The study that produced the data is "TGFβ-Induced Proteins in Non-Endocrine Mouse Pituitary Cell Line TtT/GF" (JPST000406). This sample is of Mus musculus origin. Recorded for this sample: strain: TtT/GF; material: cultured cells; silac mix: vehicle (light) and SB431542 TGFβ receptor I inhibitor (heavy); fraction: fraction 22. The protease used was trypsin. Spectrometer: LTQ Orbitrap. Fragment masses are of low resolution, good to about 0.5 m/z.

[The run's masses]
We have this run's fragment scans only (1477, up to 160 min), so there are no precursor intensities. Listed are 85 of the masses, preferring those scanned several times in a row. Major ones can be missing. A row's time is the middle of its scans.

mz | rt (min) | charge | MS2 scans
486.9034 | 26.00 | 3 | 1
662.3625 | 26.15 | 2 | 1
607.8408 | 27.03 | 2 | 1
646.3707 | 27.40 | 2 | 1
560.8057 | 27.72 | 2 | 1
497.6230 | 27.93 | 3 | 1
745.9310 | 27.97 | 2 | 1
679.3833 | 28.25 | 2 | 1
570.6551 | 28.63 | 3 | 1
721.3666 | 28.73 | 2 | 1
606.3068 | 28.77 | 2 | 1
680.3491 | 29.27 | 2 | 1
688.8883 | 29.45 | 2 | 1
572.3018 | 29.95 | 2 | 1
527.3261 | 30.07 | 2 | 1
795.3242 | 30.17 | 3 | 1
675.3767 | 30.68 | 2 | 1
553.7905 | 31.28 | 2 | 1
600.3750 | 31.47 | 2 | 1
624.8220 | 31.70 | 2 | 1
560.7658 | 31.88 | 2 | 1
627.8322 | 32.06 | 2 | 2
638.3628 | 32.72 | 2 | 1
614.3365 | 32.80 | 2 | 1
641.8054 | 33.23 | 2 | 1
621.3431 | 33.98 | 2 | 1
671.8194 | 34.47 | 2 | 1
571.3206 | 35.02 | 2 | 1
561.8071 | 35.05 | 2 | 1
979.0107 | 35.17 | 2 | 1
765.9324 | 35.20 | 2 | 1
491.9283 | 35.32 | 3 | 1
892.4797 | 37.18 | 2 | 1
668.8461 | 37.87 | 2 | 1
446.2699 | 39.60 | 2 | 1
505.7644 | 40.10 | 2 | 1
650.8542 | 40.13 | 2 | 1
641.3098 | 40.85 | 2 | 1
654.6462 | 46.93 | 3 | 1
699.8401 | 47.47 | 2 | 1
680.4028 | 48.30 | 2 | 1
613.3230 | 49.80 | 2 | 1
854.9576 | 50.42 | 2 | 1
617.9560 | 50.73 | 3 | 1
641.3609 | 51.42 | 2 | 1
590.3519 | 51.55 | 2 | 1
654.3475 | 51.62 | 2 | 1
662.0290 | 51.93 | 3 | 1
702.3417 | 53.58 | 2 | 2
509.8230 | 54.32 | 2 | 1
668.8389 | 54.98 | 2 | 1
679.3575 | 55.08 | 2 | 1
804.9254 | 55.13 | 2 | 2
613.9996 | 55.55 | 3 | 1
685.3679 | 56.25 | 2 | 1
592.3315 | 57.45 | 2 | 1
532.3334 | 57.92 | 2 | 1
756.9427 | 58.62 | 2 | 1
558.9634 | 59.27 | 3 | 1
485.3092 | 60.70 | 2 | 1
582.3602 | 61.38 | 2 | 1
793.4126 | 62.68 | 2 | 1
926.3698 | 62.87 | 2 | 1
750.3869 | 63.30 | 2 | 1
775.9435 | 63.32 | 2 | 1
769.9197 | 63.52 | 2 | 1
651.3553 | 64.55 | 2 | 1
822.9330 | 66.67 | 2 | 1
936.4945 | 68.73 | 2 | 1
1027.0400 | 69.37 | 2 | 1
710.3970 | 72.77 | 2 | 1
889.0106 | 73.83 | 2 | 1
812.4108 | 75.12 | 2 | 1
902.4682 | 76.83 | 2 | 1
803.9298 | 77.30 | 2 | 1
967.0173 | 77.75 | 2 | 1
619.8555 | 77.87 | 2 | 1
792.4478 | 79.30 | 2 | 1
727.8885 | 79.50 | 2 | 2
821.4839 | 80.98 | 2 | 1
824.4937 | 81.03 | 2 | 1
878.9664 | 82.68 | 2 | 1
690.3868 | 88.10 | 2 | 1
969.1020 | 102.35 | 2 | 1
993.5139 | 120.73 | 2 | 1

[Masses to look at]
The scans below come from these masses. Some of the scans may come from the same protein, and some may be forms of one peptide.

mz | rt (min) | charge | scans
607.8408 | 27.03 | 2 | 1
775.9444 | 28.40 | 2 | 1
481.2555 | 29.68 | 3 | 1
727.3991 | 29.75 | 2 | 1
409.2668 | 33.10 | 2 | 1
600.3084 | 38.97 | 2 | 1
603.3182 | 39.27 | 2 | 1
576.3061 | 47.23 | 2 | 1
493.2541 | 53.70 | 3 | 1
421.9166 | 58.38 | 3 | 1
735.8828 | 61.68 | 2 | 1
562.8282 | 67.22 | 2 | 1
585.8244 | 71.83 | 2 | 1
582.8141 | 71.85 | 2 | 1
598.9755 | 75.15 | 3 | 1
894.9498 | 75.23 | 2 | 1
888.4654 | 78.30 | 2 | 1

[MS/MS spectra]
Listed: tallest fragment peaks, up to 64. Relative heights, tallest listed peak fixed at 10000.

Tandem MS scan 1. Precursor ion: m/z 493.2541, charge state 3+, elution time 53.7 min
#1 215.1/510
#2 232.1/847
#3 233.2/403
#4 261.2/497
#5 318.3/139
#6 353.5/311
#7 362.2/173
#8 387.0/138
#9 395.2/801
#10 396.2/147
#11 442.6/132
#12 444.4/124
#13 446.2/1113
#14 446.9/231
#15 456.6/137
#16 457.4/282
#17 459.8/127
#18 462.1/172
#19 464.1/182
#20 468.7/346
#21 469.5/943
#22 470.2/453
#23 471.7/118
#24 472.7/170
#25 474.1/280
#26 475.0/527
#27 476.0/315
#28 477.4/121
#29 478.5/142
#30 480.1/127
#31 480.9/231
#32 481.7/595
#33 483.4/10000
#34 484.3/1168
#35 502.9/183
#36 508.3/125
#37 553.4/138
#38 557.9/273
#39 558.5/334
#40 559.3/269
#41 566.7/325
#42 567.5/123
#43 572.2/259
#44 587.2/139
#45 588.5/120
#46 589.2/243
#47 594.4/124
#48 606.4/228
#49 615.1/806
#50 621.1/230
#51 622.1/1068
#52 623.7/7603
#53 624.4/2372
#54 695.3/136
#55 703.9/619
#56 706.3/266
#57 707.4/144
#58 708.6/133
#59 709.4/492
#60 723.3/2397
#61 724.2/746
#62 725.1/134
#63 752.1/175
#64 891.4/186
Ion assignments:
y5: 706.3
y10^2: 623.7
y11^2 +C[Carbamidomethyl]: 703.9
y11^3: 469.5
b2 +AC[Carbamidomethyl]: 232.1
b4 +NQ: 474.1
y3 or y7^2: 446.2
y5 M+1: 707.4
Proposed sequence: AC[Carbamidomethyl]NQLGQFLQHR[Label:13C(6)] (99%)
From: AP-2 complex subunit alpha-2 (Ap2a2, P17427) (or a close relative)

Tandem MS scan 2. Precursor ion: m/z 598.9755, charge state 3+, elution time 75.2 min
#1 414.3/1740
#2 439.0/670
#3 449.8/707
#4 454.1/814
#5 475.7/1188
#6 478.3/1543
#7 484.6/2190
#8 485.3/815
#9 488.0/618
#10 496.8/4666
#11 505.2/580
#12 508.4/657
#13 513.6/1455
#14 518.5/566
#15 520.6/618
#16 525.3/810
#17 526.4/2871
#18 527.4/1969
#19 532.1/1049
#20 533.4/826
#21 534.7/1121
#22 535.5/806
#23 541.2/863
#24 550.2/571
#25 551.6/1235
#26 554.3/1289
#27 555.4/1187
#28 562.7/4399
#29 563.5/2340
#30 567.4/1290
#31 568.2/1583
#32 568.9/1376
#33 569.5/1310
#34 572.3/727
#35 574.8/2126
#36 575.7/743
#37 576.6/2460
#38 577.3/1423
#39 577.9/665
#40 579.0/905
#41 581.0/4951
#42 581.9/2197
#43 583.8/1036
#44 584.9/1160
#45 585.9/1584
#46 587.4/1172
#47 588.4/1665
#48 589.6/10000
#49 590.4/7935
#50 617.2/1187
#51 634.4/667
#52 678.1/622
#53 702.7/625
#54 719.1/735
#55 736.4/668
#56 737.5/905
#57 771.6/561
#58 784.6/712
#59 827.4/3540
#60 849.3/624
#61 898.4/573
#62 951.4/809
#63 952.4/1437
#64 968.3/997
Ion assignments:
y3 +SWR[Label:13C(6)]: 454.1
y4 +Y: 617.2
y6 +PL: 827.4
y7 +A: 898.4
b8: 737.5
b11^2 +C[Carbamidomethyl]AP: 533.4
b12^2 +L: 589.6
b12-18^2: 581.0
Proposed sequence: AHGSSILAC[Carbamidomethyl]APLYSWR[Label:13C(6)] (50%)
From: Integrin alpha-5 (Itga5, P11688), if the peptide is right

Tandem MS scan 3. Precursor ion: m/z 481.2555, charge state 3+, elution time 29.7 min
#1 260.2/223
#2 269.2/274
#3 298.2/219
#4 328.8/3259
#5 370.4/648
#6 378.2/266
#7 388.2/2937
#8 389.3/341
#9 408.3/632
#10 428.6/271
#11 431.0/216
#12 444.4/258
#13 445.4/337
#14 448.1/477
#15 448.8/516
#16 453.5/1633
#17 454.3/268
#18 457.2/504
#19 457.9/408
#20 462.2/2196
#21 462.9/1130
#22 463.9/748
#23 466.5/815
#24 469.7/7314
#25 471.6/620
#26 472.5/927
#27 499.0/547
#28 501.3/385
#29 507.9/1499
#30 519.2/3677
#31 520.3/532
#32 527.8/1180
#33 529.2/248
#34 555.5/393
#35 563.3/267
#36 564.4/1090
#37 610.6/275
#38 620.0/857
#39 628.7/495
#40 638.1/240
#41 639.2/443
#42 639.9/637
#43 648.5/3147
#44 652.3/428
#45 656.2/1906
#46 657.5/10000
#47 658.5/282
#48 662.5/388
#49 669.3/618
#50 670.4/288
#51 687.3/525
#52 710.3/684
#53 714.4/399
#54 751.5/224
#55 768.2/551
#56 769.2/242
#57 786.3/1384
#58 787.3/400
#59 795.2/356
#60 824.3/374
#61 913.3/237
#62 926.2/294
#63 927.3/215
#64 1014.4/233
Ion assignments:
y4: 388.2
y5 +M: 519.2
y6 +H: 656.2
y6^2: 328.8
y7^2 +V: 378.2
y9 +GT: 913.3
y9^2: 457.2
y10 +T: 1014.4
y10^2: 507.9
y11^2 +I: 564.4
y12^2 +E: 628.7
y13^2 +G: 657.5
b5: 529.2
b7 +GT: 687.3
b8 +V: 786.3
b9^2 +H: 462.2
b10^2 +M: 527.8
b13^2 +PSG: 648.5
b12^2 or y12-18^2: 620.0
y4 M+1: 389.3
y5 M+1: 520.3
b8 M+1: 787.3
Proposed sequence: KGEITGTVHMPSGK (99%)
From: Filamin-B (Flnb, Q80X90)

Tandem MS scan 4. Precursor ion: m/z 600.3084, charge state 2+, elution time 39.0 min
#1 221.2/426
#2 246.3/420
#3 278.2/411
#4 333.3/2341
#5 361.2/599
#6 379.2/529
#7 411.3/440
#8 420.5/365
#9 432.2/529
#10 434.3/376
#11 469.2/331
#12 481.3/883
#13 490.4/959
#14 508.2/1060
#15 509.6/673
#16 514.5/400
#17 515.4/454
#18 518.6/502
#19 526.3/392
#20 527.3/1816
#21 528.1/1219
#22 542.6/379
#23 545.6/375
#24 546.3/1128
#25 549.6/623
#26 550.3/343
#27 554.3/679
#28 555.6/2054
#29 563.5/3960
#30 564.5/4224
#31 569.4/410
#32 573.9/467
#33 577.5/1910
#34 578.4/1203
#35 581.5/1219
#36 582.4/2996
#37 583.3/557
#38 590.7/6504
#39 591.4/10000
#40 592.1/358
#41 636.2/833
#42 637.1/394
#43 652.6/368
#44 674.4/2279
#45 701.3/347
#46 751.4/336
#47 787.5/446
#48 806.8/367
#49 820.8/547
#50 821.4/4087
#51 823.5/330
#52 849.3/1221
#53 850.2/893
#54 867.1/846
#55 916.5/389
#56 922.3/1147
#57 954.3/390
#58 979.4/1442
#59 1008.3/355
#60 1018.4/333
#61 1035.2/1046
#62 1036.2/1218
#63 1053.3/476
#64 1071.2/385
Ion assignments:
y3 +SVK: 333.3
y4 +V: 432.2
y5 +N: 546.3
y6 +Q: 674.4
y7 +F: 821.4
y7^2: 411.3
y8 +T: 922.3
y9 +G: 979.4
y9^2: 490.4
b2 +YG: 221.2
b3 +G: 278.2
b4 +T: 379.2
b5 +F: 526.3
b8 +QNV: 867.1
b9 +S: 954.3
b10 +V: 1053.3
y9-18^2: 481.3
y10-18: 1018.4
b4-18: 361.2
b5-18: 508.2
b6-18: 636.2
b7-17: 751.4
b8-18: 849.3
p-18^2: 591.4
Proposed sequence: YGGTFQNVSVK (99%)
From: AP-2 complex subunit alpha-2 (Ap2a2, P17427)

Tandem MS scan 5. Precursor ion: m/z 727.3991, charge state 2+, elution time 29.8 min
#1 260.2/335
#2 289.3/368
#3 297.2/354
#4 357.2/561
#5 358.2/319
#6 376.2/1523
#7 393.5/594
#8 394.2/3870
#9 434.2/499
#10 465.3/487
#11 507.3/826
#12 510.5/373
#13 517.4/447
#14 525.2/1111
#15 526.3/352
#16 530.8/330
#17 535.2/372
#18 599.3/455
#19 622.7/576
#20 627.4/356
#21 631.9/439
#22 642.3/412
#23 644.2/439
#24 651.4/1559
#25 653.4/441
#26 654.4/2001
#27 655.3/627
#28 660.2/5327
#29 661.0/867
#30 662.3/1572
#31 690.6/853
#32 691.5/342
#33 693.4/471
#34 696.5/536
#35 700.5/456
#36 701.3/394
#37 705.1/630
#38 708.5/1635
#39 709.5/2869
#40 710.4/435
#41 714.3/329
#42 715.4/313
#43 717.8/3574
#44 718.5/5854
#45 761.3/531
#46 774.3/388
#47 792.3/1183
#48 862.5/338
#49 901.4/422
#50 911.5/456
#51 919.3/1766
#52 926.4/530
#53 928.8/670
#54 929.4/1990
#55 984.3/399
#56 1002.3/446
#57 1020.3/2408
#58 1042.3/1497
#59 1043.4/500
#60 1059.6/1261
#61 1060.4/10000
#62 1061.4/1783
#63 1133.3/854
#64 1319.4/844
Ion assignments:
y3 +SGK[Label:13C(6)]: 297.2
y4 +P: 394.2
y5 +M: 525.2
y6 +H: 662.3
y7 +V: 761.3
y8 +T: 862.5
y9 +G: 919.3
y10 +T: 1020.3
y11 +I: 1133.3
y12^2 +E: 631.9
y13 +G: 1319.4
y13^2: 660.2
b4: 434.2
b5 +T: 535.2
b7 +GT: 693.4
b8 +V: 792.3
b9 +H: 929.4
b10 +M: 1060.4
y4-18: 376.2
y6-18: 644.2
y10-18: 1002.3
b8-18: 774.3
b10-18: 1042.3
a5 or y5-18: 507.3
b13^2 or y13-18^2: 651.4
p-18^2: 718.5
y5 M+1: 526.3
b10 M+1: 1061.4
Proposed sequence: K[Label:13C(6)]GEITGTVHMPSGK[Label:13C(6)] (99%)
From: Filamin-B (Flnb, Q80X90)

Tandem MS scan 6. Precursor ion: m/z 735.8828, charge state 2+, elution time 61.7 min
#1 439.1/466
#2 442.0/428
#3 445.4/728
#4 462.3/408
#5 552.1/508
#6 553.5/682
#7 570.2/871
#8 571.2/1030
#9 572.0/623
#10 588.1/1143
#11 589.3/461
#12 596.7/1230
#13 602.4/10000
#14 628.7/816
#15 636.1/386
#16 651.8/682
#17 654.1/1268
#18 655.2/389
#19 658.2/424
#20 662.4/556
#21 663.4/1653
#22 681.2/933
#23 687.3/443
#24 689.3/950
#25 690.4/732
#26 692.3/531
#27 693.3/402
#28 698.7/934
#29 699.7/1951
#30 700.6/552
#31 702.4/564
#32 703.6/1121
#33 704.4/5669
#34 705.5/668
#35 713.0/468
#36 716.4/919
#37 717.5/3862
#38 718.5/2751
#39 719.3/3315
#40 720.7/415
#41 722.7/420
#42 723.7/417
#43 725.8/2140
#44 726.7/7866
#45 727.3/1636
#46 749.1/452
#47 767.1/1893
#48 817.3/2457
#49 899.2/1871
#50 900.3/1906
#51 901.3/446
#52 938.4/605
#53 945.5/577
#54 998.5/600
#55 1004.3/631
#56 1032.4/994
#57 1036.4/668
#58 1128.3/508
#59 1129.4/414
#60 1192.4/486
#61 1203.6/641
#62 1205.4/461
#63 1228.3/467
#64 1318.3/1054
Ion assignments:
y6: 704.4
y7 +L: 817.3
y8 +Q: 945.5
y9 +S: 1032.4
y10 +C[Carbamidomethyl]: 1192.4
y10^2: 596.7
b3 +FMC[Carbamidomethyl]: 439.1
b5 +SQ: 654.1
b6 +L: 767.1
b10: 1205.4
b11 +L: 1318.3
y6-17: 687.3
b5-18: 636.1
b6-18: 749.1
p-18^2: 726.7
b5 M+1: 655.2
y6 M+1: 705.5
Proposed sequence: FMC[Carbamidomethyl]SQLPNQVLK[Label:13C(6)] (99%)
From: EH domain-containing protein 4 (Ehd4, Q9EQP2)

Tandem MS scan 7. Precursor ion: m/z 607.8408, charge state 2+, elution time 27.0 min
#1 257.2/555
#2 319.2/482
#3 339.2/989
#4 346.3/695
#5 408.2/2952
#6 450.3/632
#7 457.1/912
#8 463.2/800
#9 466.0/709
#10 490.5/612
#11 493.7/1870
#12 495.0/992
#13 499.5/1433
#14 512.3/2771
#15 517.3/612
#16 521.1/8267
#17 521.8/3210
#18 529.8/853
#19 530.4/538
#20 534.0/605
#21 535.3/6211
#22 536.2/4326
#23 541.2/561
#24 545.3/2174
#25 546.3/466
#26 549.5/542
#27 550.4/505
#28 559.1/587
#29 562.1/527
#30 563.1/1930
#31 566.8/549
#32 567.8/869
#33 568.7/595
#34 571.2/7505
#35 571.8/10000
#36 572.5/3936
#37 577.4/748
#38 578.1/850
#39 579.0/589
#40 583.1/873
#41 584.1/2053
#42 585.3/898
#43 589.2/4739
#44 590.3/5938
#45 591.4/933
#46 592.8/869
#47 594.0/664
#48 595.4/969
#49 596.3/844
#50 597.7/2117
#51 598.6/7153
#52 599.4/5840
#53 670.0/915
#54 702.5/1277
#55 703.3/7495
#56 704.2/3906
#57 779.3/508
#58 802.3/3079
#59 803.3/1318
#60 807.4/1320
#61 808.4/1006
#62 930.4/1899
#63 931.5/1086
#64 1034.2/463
Ion assignments:
y4: 408.2
y5 +H: 545.3
y7 +TG: 703.3
y8 +V: 802.3
y9 +Q: 930.4
y9^2: 466.0
y10^2 +Q: 529.8
b5: 512.3
b8 +TGH: 807.4
a3: 257.2
a8: 779.3
p-18^2: 598.6
y5 M+1: 546.3
y7 M+1: 704.2
y8 M+1: 803.3
y9 M+1: 931.5
Proposed sequence: GVQQVTGHGGLR[Label:13C(6)] (99%)
From: NADH dehydrogenase [ubiquinone] 1 alpha subcomplex subunit 12 (Ndufa12, Q7TMF3)

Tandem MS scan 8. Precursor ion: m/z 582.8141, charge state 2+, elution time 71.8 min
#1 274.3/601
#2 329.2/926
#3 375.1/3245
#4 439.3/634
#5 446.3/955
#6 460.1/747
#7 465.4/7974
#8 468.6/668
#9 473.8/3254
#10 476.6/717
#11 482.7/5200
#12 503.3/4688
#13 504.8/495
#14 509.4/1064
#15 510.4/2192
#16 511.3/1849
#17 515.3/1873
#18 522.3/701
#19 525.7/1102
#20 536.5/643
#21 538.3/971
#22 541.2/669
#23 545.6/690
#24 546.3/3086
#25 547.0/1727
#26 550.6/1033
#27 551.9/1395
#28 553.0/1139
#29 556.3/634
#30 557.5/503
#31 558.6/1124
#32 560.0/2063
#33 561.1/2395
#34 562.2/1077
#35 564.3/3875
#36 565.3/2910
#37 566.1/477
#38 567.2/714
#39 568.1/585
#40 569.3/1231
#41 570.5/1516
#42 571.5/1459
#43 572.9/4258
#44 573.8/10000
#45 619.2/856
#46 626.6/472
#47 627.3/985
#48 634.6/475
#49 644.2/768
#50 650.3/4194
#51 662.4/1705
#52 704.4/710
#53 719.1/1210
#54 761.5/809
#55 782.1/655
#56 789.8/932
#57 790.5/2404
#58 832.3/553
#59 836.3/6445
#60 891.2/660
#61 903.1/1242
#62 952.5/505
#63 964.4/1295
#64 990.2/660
Ion assignments:
y2 +VR: 274.3
y3 +T: 375.1
y4 +A: 446.3
y5 +G: 503.3
y6 +F: 650.3
y7 +W: 836.3
y8 +Q: 964.4
y8^2: 482.7
b3 +SLQ: 329.2
b4 +W: 515.3
b5 +F: 662.4
b7 +GA: 790.5
b5-18: 644.2
p-18^2: 573.8
Proposed sequence: SLQWFGATVR (99%)
From: Integrin alpha-5 (Itga5, P11688)

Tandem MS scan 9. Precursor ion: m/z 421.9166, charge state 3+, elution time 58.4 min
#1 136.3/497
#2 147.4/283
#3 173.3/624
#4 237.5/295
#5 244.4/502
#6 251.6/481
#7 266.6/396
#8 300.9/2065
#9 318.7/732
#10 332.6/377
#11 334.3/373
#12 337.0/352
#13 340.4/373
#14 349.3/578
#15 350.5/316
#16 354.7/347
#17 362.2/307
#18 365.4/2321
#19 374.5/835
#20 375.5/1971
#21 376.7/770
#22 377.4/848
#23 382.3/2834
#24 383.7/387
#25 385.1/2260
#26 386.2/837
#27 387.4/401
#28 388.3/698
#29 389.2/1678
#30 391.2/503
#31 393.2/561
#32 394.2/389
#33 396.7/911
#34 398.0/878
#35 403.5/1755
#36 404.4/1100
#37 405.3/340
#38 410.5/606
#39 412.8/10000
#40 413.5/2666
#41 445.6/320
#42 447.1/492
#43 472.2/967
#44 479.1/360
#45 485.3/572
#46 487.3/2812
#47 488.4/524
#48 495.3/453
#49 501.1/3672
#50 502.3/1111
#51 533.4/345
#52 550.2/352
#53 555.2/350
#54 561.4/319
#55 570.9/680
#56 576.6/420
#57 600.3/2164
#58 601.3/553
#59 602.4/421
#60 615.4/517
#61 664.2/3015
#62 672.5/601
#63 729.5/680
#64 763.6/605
Ion assignments:
y4: 487.3
y5 +I: 600.3
y5^2: 300.9
y6 +Y: 763.6
y6^2: 382.3
b5: 501.1
b6 +Y: 664.2
b7^2 +I: 389.2
y4 M+1: 488.4
b5 M+1: 502.3
y5 M+1: 601.3
Proposed sequence: KSDGIYIINLK (50%)
From: Small ribosomal subunit protein uS2 (Rpsa, P14206), if the peptide is right

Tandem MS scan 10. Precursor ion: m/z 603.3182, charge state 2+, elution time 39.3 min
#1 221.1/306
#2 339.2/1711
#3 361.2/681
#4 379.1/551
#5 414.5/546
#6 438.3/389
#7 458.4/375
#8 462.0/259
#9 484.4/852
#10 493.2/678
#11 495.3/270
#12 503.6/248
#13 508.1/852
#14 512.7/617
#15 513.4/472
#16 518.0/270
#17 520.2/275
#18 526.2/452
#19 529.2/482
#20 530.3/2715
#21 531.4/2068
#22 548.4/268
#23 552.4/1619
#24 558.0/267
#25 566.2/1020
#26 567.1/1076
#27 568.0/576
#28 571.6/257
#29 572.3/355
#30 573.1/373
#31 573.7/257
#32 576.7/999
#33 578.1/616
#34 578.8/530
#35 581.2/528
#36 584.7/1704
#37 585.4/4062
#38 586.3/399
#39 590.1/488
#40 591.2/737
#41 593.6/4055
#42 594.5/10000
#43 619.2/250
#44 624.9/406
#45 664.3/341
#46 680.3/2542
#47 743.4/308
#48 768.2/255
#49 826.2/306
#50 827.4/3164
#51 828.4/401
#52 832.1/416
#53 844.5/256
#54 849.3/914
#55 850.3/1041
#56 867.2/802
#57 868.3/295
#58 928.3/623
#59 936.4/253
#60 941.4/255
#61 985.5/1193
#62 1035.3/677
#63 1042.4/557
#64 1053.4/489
Against scan 4, the neutral mass is about 6.02 Da heavier. The peaks in common include that scan's b2, b4, b5, b8 and b10. Moved by the same mass: that scan's y3 to 339.2, y4 to 438.3, y5 to 552.4, y6 to 680.3, y7 to 827.4.
Ion assignments:
y3 +SVK[Label:13C(6)]: 339.2
y4 +V: 438.3
y5 +N: 552.4
y6 +Q: 680.3
y7 +F: 827.4
y8 +T: 928.3
y9 +G: 985.5
y10 +G: 1042.4
b2 +YG: 221.1
b4 +GT: 379.1
b5 +F: 526.2
b7 +QN: 768.2
b8 +V: 867.2
b10 +SV: 1053.4
y9-18^2: 484.4
b4-18: 361.2
b5-18: 508.1
b8-18: 849.3
b8-17: 850.3
b9-18: 936.4
p-18^2: 594.5
y7 M+1: 828.4
b8 M+1: 868.3
Proposed sequence: YGGTFQNVSVK[Label:13C(6)] (99%)
From: AP-2 complex subunit alpha-2 (Ap2a2, P17427)

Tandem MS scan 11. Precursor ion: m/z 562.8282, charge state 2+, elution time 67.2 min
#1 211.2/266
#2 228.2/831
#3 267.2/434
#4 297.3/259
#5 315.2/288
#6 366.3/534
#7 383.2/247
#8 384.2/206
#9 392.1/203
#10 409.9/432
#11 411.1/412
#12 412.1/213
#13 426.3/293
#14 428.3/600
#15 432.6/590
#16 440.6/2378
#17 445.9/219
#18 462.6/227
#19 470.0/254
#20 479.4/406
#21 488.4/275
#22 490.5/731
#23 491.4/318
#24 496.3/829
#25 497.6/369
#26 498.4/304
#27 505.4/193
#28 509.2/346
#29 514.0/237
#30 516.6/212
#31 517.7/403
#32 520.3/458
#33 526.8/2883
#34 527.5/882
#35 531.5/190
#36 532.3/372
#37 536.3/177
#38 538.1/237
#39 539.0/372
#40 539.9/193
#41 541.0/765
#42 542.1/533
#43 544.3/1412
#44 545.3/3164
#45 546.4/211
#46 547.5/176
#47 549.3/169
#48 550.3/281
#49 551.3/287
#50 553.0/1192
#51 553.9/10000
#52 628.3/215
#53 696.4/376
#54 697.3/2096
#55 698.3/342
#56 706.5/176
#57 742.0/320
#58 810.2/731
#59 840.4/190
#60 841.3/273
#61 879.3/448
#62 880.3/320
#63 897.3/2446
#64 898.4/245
Ion assignments:
y2 +NK[Label:13C(6)]: 267.2
y3 +V: 366.3
y4 +L: 479.4
y6 +MS: 697.3
y8 +SL: 897.3
b2 +LN: 228.2
b3 +S: 315.2
b4 +L: 428.3
y5-17: 549.3
b2-17: 211.2
b3-18: 297.3
b6-18: 628.3
p-18^2: 553.9
y6 M+1: 698.3
y8 M+1: 898.4
Proposed sequence: LNSLMSLVNK[Label:13C(6)] (99%)
From: 26S proteasome non-ATPase regulatory subunit 12 (Psmd12, Q9D8W5)

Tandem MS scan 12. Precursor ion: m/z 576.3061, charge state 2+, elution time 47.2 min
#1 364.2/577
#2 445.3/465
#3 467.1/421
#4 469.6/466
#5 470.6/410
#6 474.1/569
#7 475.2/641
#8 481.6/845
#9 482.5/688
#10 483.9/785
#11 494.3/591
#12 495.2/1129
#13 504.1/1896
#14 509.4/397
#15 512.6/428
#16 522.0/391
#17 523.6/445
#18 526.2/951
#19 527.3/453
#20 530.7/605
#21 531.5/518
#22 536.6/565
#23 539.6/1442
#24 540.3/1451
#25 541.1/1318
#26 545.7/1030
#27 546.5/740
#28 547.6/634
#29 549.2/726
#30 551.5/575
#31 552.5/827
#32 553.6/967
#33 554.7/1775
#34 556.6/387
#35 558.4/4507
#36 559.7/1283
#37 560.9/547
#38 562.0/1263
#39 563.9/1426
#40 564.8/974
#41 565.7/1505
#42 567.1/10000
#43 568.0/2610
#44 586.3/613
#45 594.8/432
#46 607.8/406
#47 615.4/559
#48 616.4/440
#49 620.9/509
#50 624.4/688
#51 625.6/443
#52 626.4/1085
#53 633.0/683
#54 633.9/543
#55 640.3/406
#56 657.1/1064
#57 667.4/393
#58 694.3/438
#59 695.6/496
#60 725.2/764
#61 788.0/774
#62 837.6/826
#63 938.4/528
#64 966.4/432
Ion assignments:
y3 +PNK[Label:13C(6)]: 364.2
y4 +M: 495.2
y5 +M: 626.4
y6 +V: 725.2
y8 +QL: 966.4
b5: 526.2
b6 +M: 657.1
b6-17: 640.3
p-18^2: 567.1
Proposed sequence: GQQLVMMPNK[Label:13C(6)] (98%)
From: Eukaryotic peptide chain release factor GTP-binding subunit ERF3B (Gspt2, Q149F3) (or a close relative)

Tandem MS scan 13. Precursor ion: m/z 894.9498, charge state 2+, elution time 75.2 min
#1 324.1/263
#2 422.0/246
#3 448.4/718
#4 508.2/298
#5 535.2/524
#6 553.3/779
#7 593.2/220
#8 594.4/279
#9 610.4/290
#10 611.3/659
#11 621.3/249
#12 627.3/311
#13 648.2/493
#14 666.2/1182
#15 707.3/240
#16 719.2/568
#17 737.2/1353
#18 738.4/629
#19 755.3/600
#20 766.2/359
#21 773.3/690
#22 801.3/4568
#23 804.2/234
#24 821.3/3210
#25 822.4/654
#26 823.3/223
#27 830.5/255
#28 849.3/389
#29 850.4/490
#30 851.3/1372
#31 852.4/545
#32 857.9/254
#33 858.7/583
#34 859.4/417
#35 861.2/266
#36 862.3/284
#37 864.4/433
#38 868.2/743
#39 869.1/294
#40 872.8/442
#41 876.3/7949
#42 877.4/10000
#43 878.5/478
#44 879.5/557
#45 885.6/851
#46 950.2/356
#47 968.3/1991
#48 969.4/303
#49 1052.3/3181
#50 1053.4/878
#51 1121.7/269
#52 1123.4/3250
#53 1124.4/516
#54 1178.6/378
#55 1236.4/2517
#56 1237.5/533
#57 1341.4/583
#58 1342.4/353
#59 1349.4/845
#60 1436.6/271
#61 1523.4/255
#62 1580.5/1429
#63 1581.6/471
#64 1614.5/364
Ion assignments:
y4: 611.3
y6 +PL: 821.3
y8 +C[Carbamidomethyl]A: 1052.3
y9 +A: 1123.4
y10 +L: 1236.4
y11 +I: 1349.4
y12 +S: 1436.6
y14 +GS: 1580.5
y15^2 +H: 859.4
b7: 666.2
b8 +A: 737.2
b10 +C[Carbamidomethyl]A: 968.3
b12 +PL: 1178.6
b13 +Y: 1341.4
b15 +SW: 1614.5
y4-18: 593.2
y5-17: 707.3
y6-17: 804.2
b5-18: 422.0
b6-18: 535.2
b7-18: 648.2
b8-18: 719.2
b10-18: 950.2
p-18^2: 885.6
b8 M+1: 738.4
y6 M+1: 822.4
b10 M+1: 969.4
y8 M+1: 1053.4
y9 M+1: 1124.4
y10 M+1: 1237.5
b13 M+1: 1342.4
y14 M+1: 1581.6
Proposed sequence: AHGSSILAC[Carbamidomethyl]APLYSWR (99%)
From: Integrin alpha-5 (Itga5, P11688)

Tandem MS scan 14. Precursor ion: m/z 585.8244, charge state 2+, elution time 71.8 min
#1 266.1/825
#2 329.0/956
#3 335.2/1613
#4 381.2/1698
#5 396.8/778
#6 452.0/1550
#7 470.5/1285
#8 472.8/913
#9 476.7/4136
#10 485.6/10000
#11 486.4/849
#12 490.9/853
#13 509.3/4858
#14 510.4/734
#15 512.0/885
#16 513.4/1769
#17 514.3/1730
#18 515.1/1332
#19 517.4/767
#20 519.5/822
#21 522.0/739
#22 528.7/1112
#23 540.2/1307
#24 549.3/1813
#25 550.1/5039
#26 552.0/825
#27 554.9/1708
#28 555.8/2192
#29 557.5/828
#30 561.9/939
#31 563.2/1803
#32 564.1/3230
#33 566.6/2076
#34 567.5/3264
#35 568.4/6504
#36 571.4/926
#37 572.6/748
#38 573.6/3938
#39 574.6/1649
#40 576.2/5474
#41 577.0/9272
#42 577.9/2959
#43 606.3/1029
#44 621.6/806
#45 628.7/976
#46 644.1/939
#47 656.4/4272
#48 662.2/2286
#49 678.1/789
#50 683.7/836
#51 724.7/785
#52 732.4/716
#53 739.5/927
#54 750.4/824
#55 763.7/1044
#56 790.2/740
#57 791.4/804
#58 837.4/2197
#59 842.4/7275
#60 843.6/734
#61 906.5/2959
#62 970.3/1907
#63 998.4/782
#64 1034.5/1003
Against scan 8, this peptide measures about 6.02 Da heavier. Shared peaks include that scan's b3 and b5. Shifted by that mass, divided by the ion's charge: scan 8's y3 to 381.2, y5 to 509.3, y6 to 656.4, y7 to 842.4, y8^2 to 485.6.
Ion assignments:
y3 +TVR[Label:13C(6)]: 381.2
y5 +GA: 509.3
y6 +F: 656.4
y7 +W: 842.4
y8^2 +Q: 485.6
b3 +SLQ: 329.0
b5 +WF: 662.2
p-18^2: 577.0
y5 M+1: 510.4
Proposed sequence: SLQWFGATVR[Label:13C(6)] (99%)
From: Integrin alpha-5 (Itga5, P11688)

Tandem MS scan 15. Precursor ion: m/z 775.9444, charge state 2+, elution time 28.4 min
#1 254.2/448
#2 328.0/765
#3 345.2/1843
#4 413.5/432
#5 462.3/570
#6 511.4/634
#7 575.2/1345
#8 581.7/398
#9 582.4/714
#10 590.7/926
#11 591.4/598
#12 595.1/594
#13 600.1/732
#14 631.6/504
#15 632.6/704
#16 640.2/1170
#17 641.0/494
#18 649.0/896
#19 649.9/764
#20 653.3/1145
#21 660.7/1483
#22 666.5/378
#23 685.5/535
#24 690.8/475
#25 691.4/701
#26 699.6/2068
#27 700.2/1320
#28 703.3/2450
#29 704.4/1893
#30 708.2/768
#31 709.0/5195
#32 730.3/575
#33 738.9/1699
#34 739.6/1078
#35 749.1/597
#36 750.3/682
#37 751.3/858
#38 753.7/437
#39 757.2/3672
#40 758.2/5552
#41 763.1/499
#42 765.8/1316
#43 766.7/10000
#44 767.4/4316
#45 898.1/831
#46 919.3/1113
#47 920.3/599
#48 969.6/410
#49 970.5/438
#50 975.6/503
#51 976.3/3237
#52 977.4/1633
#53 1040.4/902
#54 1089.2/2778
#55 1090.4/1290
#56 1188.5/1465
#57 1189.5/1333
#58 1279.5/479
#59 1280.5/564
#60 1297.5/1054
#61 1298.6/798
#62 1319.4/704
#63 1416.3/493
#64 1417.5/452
Ion assignments:
y6: 582.4
y7 +A: 653.3
y9 +HE: 919.3
y10 +G: 976.3
y12 +VL: 1188.5
y13 +M: 1319.4
y13^2: 660.7
y14^2 +P: 709.0
b5: 575.2
b10: 1040.4
b13 +GTV: 1297.5
b7-18: 751.3
b13-18: 1279.5
b13-17: 1280.5
b14^2 or y14-18^2: 699.6
p-18^2: 766.7
y9 M+1: 920.3
y10 M+1: 977.4
y12 M+1: 1189.5
b13 M+1: 1298.6
Proposed sequence: K[Label:13C(6)]PMVLGHEAAGTVTK[Label:13C(6)] (99%)
From: Sorbitol dehydrogenase (Sord, Q64442)

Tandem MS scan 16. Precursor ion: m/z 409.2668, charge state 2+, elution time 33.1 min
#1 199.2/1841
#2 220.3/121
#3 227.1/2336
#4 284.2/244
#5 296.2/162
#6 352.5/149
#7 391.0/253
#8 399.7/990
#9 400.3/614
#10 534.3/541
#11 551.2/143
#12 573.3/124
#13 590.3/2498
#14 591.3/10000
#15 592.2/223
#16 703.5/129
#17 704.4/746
Ion assignments:
y5: 534.3
y6 +G: 591.3
y7 +L: 704.4
b2 +IL: 227.1
b3 +G: 284.2
b6 +PGL: 551.2
a2: 199.2
p-18^2: 400.3
y6 M+1: 592.2
Proposed sequence: ILGPGLNK[Label:13C(6)] (99%)
From: Large ribosomal subunit protein uL1 (Rpl10a, P53026)

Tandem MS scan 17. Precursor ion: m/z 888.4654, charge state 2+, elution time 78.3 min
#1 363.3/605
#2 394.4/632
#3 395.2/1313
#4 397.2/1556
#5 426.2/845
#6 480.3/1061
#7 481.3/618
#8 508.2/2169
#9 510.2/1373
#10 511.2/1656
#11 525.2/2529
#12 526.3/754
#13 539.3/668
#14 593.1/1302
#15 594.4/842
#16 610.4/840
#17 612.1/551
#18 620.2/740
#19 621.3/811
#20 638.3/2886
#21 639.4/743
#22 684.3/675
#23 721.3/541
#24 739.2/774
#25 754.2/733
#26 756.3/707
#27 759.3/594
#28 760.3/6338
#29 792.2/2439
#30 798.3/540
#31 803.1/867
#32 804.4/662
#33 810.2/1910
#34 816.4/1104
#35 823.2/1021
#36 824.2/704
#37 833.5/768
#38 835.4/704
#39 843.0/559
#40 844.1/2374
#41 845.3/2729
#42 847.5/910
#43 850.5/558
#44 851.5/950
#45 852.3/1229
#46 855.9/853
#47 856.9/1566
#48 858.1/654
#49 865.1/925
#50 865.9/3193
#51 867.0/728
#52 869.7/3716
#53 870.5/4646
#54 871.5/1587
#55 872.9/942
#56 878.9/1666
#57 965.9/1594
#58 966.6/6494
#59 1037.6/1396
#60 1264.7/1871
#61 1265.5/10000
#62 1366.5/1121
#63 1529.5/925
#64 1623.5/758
Ion assignments:
y8: 869.7
y9 +P: 966.6
y10 +A: 1037.6
y12 +PM: 1265.5
y13 +T: 1366.5
b4: 511.2
b6 +PM: 739.2
b7 +A: 810.2
y14-18^2: 756.3
b6-18: 721.3
b7-18: 792.2
Proposed sequence: VM[Oxidation]YTPMAPGNYLIGVK[Label:13C(6)] (85%)
From: Filamin-B (Flnb, Q80X90)

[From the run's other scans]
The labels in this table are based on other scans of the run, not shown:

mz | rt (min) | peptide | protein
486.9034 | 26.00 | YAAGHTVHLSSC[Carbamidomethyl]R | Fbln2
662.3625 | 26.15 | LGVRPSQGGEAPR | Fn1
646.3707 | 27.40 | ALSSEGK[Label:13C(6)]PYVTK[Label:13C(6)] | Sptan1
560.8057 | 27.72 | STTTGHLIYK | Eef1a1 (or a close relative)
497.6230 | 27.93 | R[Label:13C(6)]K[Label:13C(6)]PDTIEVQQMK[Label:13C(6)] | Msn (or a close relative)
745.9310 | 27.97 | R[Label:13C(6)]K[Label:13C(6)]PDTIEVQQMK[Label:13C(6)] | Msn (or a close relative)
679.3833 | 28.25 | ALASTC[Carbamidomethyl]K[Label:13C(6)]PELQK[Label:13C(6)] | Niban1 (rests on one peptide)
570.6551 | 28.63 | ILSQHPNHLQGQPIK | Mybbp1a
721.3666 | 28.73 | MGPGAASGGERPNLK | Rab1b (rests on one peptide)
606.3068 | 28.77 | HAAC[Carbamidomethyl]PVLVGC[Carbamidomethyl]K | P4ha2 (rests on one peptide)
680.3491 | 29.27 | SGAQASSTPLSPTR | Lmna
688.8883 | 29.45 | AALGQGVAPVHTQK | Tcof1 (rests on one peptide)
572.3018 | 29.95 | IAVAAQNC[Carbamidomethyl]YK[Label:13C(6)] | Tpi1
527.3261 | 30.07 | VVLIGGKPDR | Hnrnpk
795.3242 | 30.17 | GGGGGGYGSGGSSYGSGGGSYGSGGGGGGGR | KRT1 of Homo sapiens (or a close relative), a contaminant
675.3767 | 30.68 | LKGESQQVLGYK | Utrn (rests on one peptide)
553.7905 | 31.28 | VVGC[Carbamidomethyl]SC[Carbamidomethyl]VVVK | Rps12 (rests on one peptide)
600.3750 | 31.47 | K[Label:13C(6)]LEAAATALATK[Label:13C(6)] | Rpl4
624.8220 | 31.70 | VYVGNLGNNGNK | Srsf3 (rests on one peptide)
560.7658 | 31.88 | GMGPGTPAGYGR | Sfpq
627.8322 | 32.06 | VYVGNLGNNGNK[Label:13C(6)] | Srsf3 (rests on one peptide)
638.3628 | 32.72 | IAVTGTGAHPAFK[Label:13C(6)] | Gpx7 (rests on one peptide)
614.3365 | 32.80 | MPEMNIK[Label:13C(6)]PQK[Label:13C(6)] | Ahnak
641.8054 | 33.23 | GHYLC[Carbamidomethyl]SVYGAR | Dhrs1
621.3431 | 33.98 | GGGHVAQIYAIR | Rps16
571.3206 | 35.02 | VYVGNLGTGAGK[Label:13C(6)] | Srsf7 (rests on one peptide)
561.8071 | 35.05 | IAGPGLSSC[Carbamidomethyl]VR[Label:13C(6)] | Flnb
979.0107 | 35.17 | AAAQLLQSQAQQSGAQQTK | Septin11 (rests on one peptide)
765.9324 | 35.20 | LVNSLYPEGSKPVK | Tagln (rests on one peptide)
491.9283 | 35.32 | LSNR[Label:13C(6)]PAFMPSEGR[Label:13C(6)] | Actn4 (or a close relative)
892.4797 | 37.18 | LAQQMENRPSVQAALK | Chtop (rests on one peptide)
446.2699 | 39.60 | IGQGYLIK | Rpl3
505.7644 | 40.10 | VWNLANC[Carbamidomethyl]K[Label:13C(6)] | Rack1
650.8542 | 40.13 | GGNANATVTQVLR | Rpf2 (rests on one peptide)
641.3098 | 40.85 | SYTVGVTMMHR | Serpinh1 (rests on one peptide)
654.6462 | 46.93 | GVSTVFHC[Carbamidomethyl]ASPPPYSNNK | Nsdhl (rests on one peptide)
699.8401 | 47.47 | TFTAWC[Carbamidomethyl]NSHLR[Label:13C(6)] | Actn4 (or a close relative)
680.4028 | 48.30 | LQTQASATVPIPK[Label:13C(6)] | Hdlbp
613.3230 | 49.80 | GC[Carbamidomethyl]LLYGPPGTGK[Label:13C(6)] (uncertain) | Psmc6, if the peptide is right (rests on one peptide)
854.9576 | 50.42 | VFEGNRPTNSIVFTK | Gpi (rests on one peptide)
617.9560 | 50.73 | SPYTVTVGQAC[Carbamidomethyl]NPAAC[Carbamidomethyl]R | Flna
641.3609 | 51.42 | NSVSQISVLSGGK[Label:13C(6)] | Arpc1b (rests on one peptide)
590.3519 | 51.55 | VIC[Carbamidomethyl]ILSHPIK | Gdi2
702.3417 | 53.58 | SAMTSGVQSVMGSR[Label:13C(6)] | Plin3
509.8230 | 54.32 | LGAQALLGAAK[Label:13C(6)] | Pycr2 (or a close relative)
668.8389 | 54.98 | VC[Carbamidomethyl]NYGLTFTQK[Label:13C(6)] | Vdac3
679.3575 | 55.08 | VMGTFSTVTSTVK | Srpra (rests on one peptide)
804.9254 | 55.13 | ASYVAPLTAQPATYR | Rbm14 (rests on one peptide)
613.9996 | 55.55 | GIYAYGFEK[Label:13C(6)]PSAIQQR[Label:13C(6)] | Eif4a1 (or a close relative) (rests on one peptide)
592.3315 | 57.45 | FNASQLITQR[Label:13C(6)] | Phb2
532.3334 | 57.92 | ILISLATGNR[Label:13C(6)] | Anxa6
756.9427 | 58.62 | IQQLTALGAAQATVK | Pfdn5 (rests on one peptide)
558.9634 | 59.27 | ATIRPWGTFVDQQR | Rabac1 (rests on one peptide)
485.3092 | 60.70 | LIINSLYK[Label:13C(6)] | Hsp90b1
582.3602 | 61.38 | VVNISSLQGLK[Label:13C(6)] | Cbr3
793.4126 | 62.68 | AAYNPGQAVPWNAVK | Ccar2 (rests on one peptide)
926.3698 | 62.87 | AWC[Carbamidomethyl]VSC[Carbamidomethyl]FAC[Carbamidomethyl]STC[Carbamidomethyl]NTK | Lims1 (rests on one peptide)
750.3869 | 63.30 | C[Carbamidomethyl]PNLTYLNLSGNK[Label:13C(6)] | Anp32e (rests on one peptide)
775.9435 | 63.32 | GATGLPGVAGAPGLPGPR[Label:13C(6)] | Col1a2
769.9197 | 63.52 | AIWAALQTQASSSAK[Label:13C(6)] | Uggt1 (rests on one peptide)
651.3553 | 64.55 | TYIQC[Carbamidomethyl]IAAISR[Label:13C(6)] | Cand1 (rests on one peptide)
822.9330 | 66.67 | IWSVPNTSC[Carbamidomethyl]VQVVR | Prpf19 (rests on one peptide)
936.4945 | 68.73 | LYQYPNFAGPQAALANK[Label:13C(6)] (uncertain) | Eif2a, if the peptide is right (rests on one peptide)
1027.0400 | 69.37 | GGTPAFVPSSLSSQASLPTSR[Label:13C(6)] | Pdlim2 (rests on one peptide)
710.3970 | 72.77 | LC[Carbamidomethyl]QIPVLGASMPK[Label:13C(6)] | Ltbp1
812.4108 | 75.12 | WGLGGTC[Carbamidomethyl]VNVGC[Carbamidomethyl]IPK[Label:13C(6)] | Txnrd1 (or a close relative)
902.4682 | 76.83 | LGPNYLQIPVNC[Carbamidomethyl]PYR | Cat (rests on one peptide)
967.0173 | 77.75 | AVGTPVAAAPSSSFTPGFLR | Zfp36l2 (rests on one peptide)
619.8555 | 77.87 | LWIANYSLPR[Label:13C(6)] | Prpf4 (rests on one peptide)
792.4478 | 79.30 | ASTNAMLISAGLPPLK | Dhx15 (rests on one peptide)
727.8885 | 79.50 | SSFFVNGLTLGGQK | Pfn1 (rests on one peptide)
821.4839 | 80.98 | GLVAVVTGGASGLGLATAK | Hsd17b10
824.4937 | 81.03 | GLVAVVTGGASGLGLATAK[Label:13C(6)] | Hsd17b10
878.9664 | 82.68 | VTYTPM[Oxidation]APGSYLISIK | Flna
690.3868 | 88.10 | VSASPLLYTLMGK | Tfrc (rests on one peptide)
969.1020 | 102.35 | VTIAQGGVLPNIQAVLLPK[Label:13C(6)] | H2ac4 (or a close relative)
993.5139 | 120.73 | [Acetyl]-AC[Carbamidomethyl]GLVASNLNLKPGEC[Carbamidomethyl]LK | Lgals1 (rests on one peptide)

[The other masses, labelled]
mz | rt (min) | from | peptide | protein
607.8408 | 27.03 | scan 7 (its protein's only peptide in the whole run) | GVQQVTGHGGLR[Label:13C(6)] | Ndufa12 (rests on one peptide)
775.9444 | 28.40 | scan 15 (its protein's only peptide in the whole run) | K[Label:13C(6)]PMVLGHEAAGTVTK[Label:13C(6)] | Sord (rests on one peptide)
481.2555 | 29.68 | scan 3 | KGEITGTVHMPSGK | Flnb
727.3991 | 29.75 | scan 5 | K[Label:13C(6)]GEITGTVHMPSGK[Label:13C(6)] | Flnb
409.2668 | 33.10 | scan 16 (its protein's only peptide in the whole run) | ILGPGLNK[Label:13C(6)] | Rpl10a (rests on one peptide)
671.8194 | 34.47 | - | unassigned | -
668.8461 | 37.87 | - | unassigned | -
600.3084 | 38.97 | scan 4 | YGGTFQNVSVK | Ap2a2
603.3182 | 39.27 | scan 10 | YGGTFQNVSVK[Label:13C(6)] | Ap2a2
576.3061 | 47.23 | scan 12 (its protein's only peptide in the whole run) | GQQLVMMPNK[Label:13C(6)] | Gspt2 (or a close relative) (rests on one peptide)
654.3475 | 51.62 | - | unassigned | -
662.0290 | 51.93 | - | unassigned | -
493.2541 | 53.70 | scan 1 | AC[Carbamidomethyl]NQLGQFLQHR[Label:13C(6)] | Ap2a2 (or a close relative)
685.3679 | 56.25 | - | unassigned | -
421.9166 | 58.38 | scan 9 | KSDGIYIINLK (uncertain) | Rpsa, if the peptide is right
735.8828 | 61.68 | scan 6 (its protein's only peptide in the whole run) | FMC[Carbamidomethyl]SQLPNQVLK[Label:13C(6)] | Ehd4 (rests on one peptide)
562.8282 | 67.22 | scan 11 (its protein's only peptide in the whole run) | LNSLMSLVNK[Label:13C(6)] | Psmd12 (rests on one peptide)
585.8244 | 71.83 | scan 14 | SLQWFGATVR[Label:13C(6)] | Itga5
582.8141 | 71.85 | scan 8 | SLQWFGATVR | Itga5
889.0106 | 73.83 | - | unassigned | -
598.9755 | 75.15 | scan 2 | AHGSSILAC[Carbamidomethyl]APLYSWR[Label:13C(6)] (uncertain) | Itga5, if the peptide is right
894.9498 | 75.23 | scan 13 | AHGSSILAC[Carbamidomethyl]APLYSWR | Itga5
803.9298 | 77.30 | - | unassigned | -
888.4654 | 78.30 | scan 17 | VM[Oxidation]YTPMAPGNYLIGVK[Label:13C(6)] | Flnb

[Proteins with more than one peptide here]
- Scans 1, 4 and 10: 2 peptides of AP-2 complex subunit alpha-2 (Ap2a2, P17427). These scans cover residues 329-340 and 807-817 of its 938 residues. 1 of the peptides could also come from a close relative.
- Scans 3, 5 and 17: 2 peptides of Filamin-B (Flnb, Q80X90). These scans cover residues 1757-1770 and 2440-2455 of its 2602 residues.
- Scans 8, 13 and 14: 2 peptides of Integrin alpha-5 (Itga5, P11688). These scans cover residues 141-166 of its 1053 residues. Scan 2 may belong here too.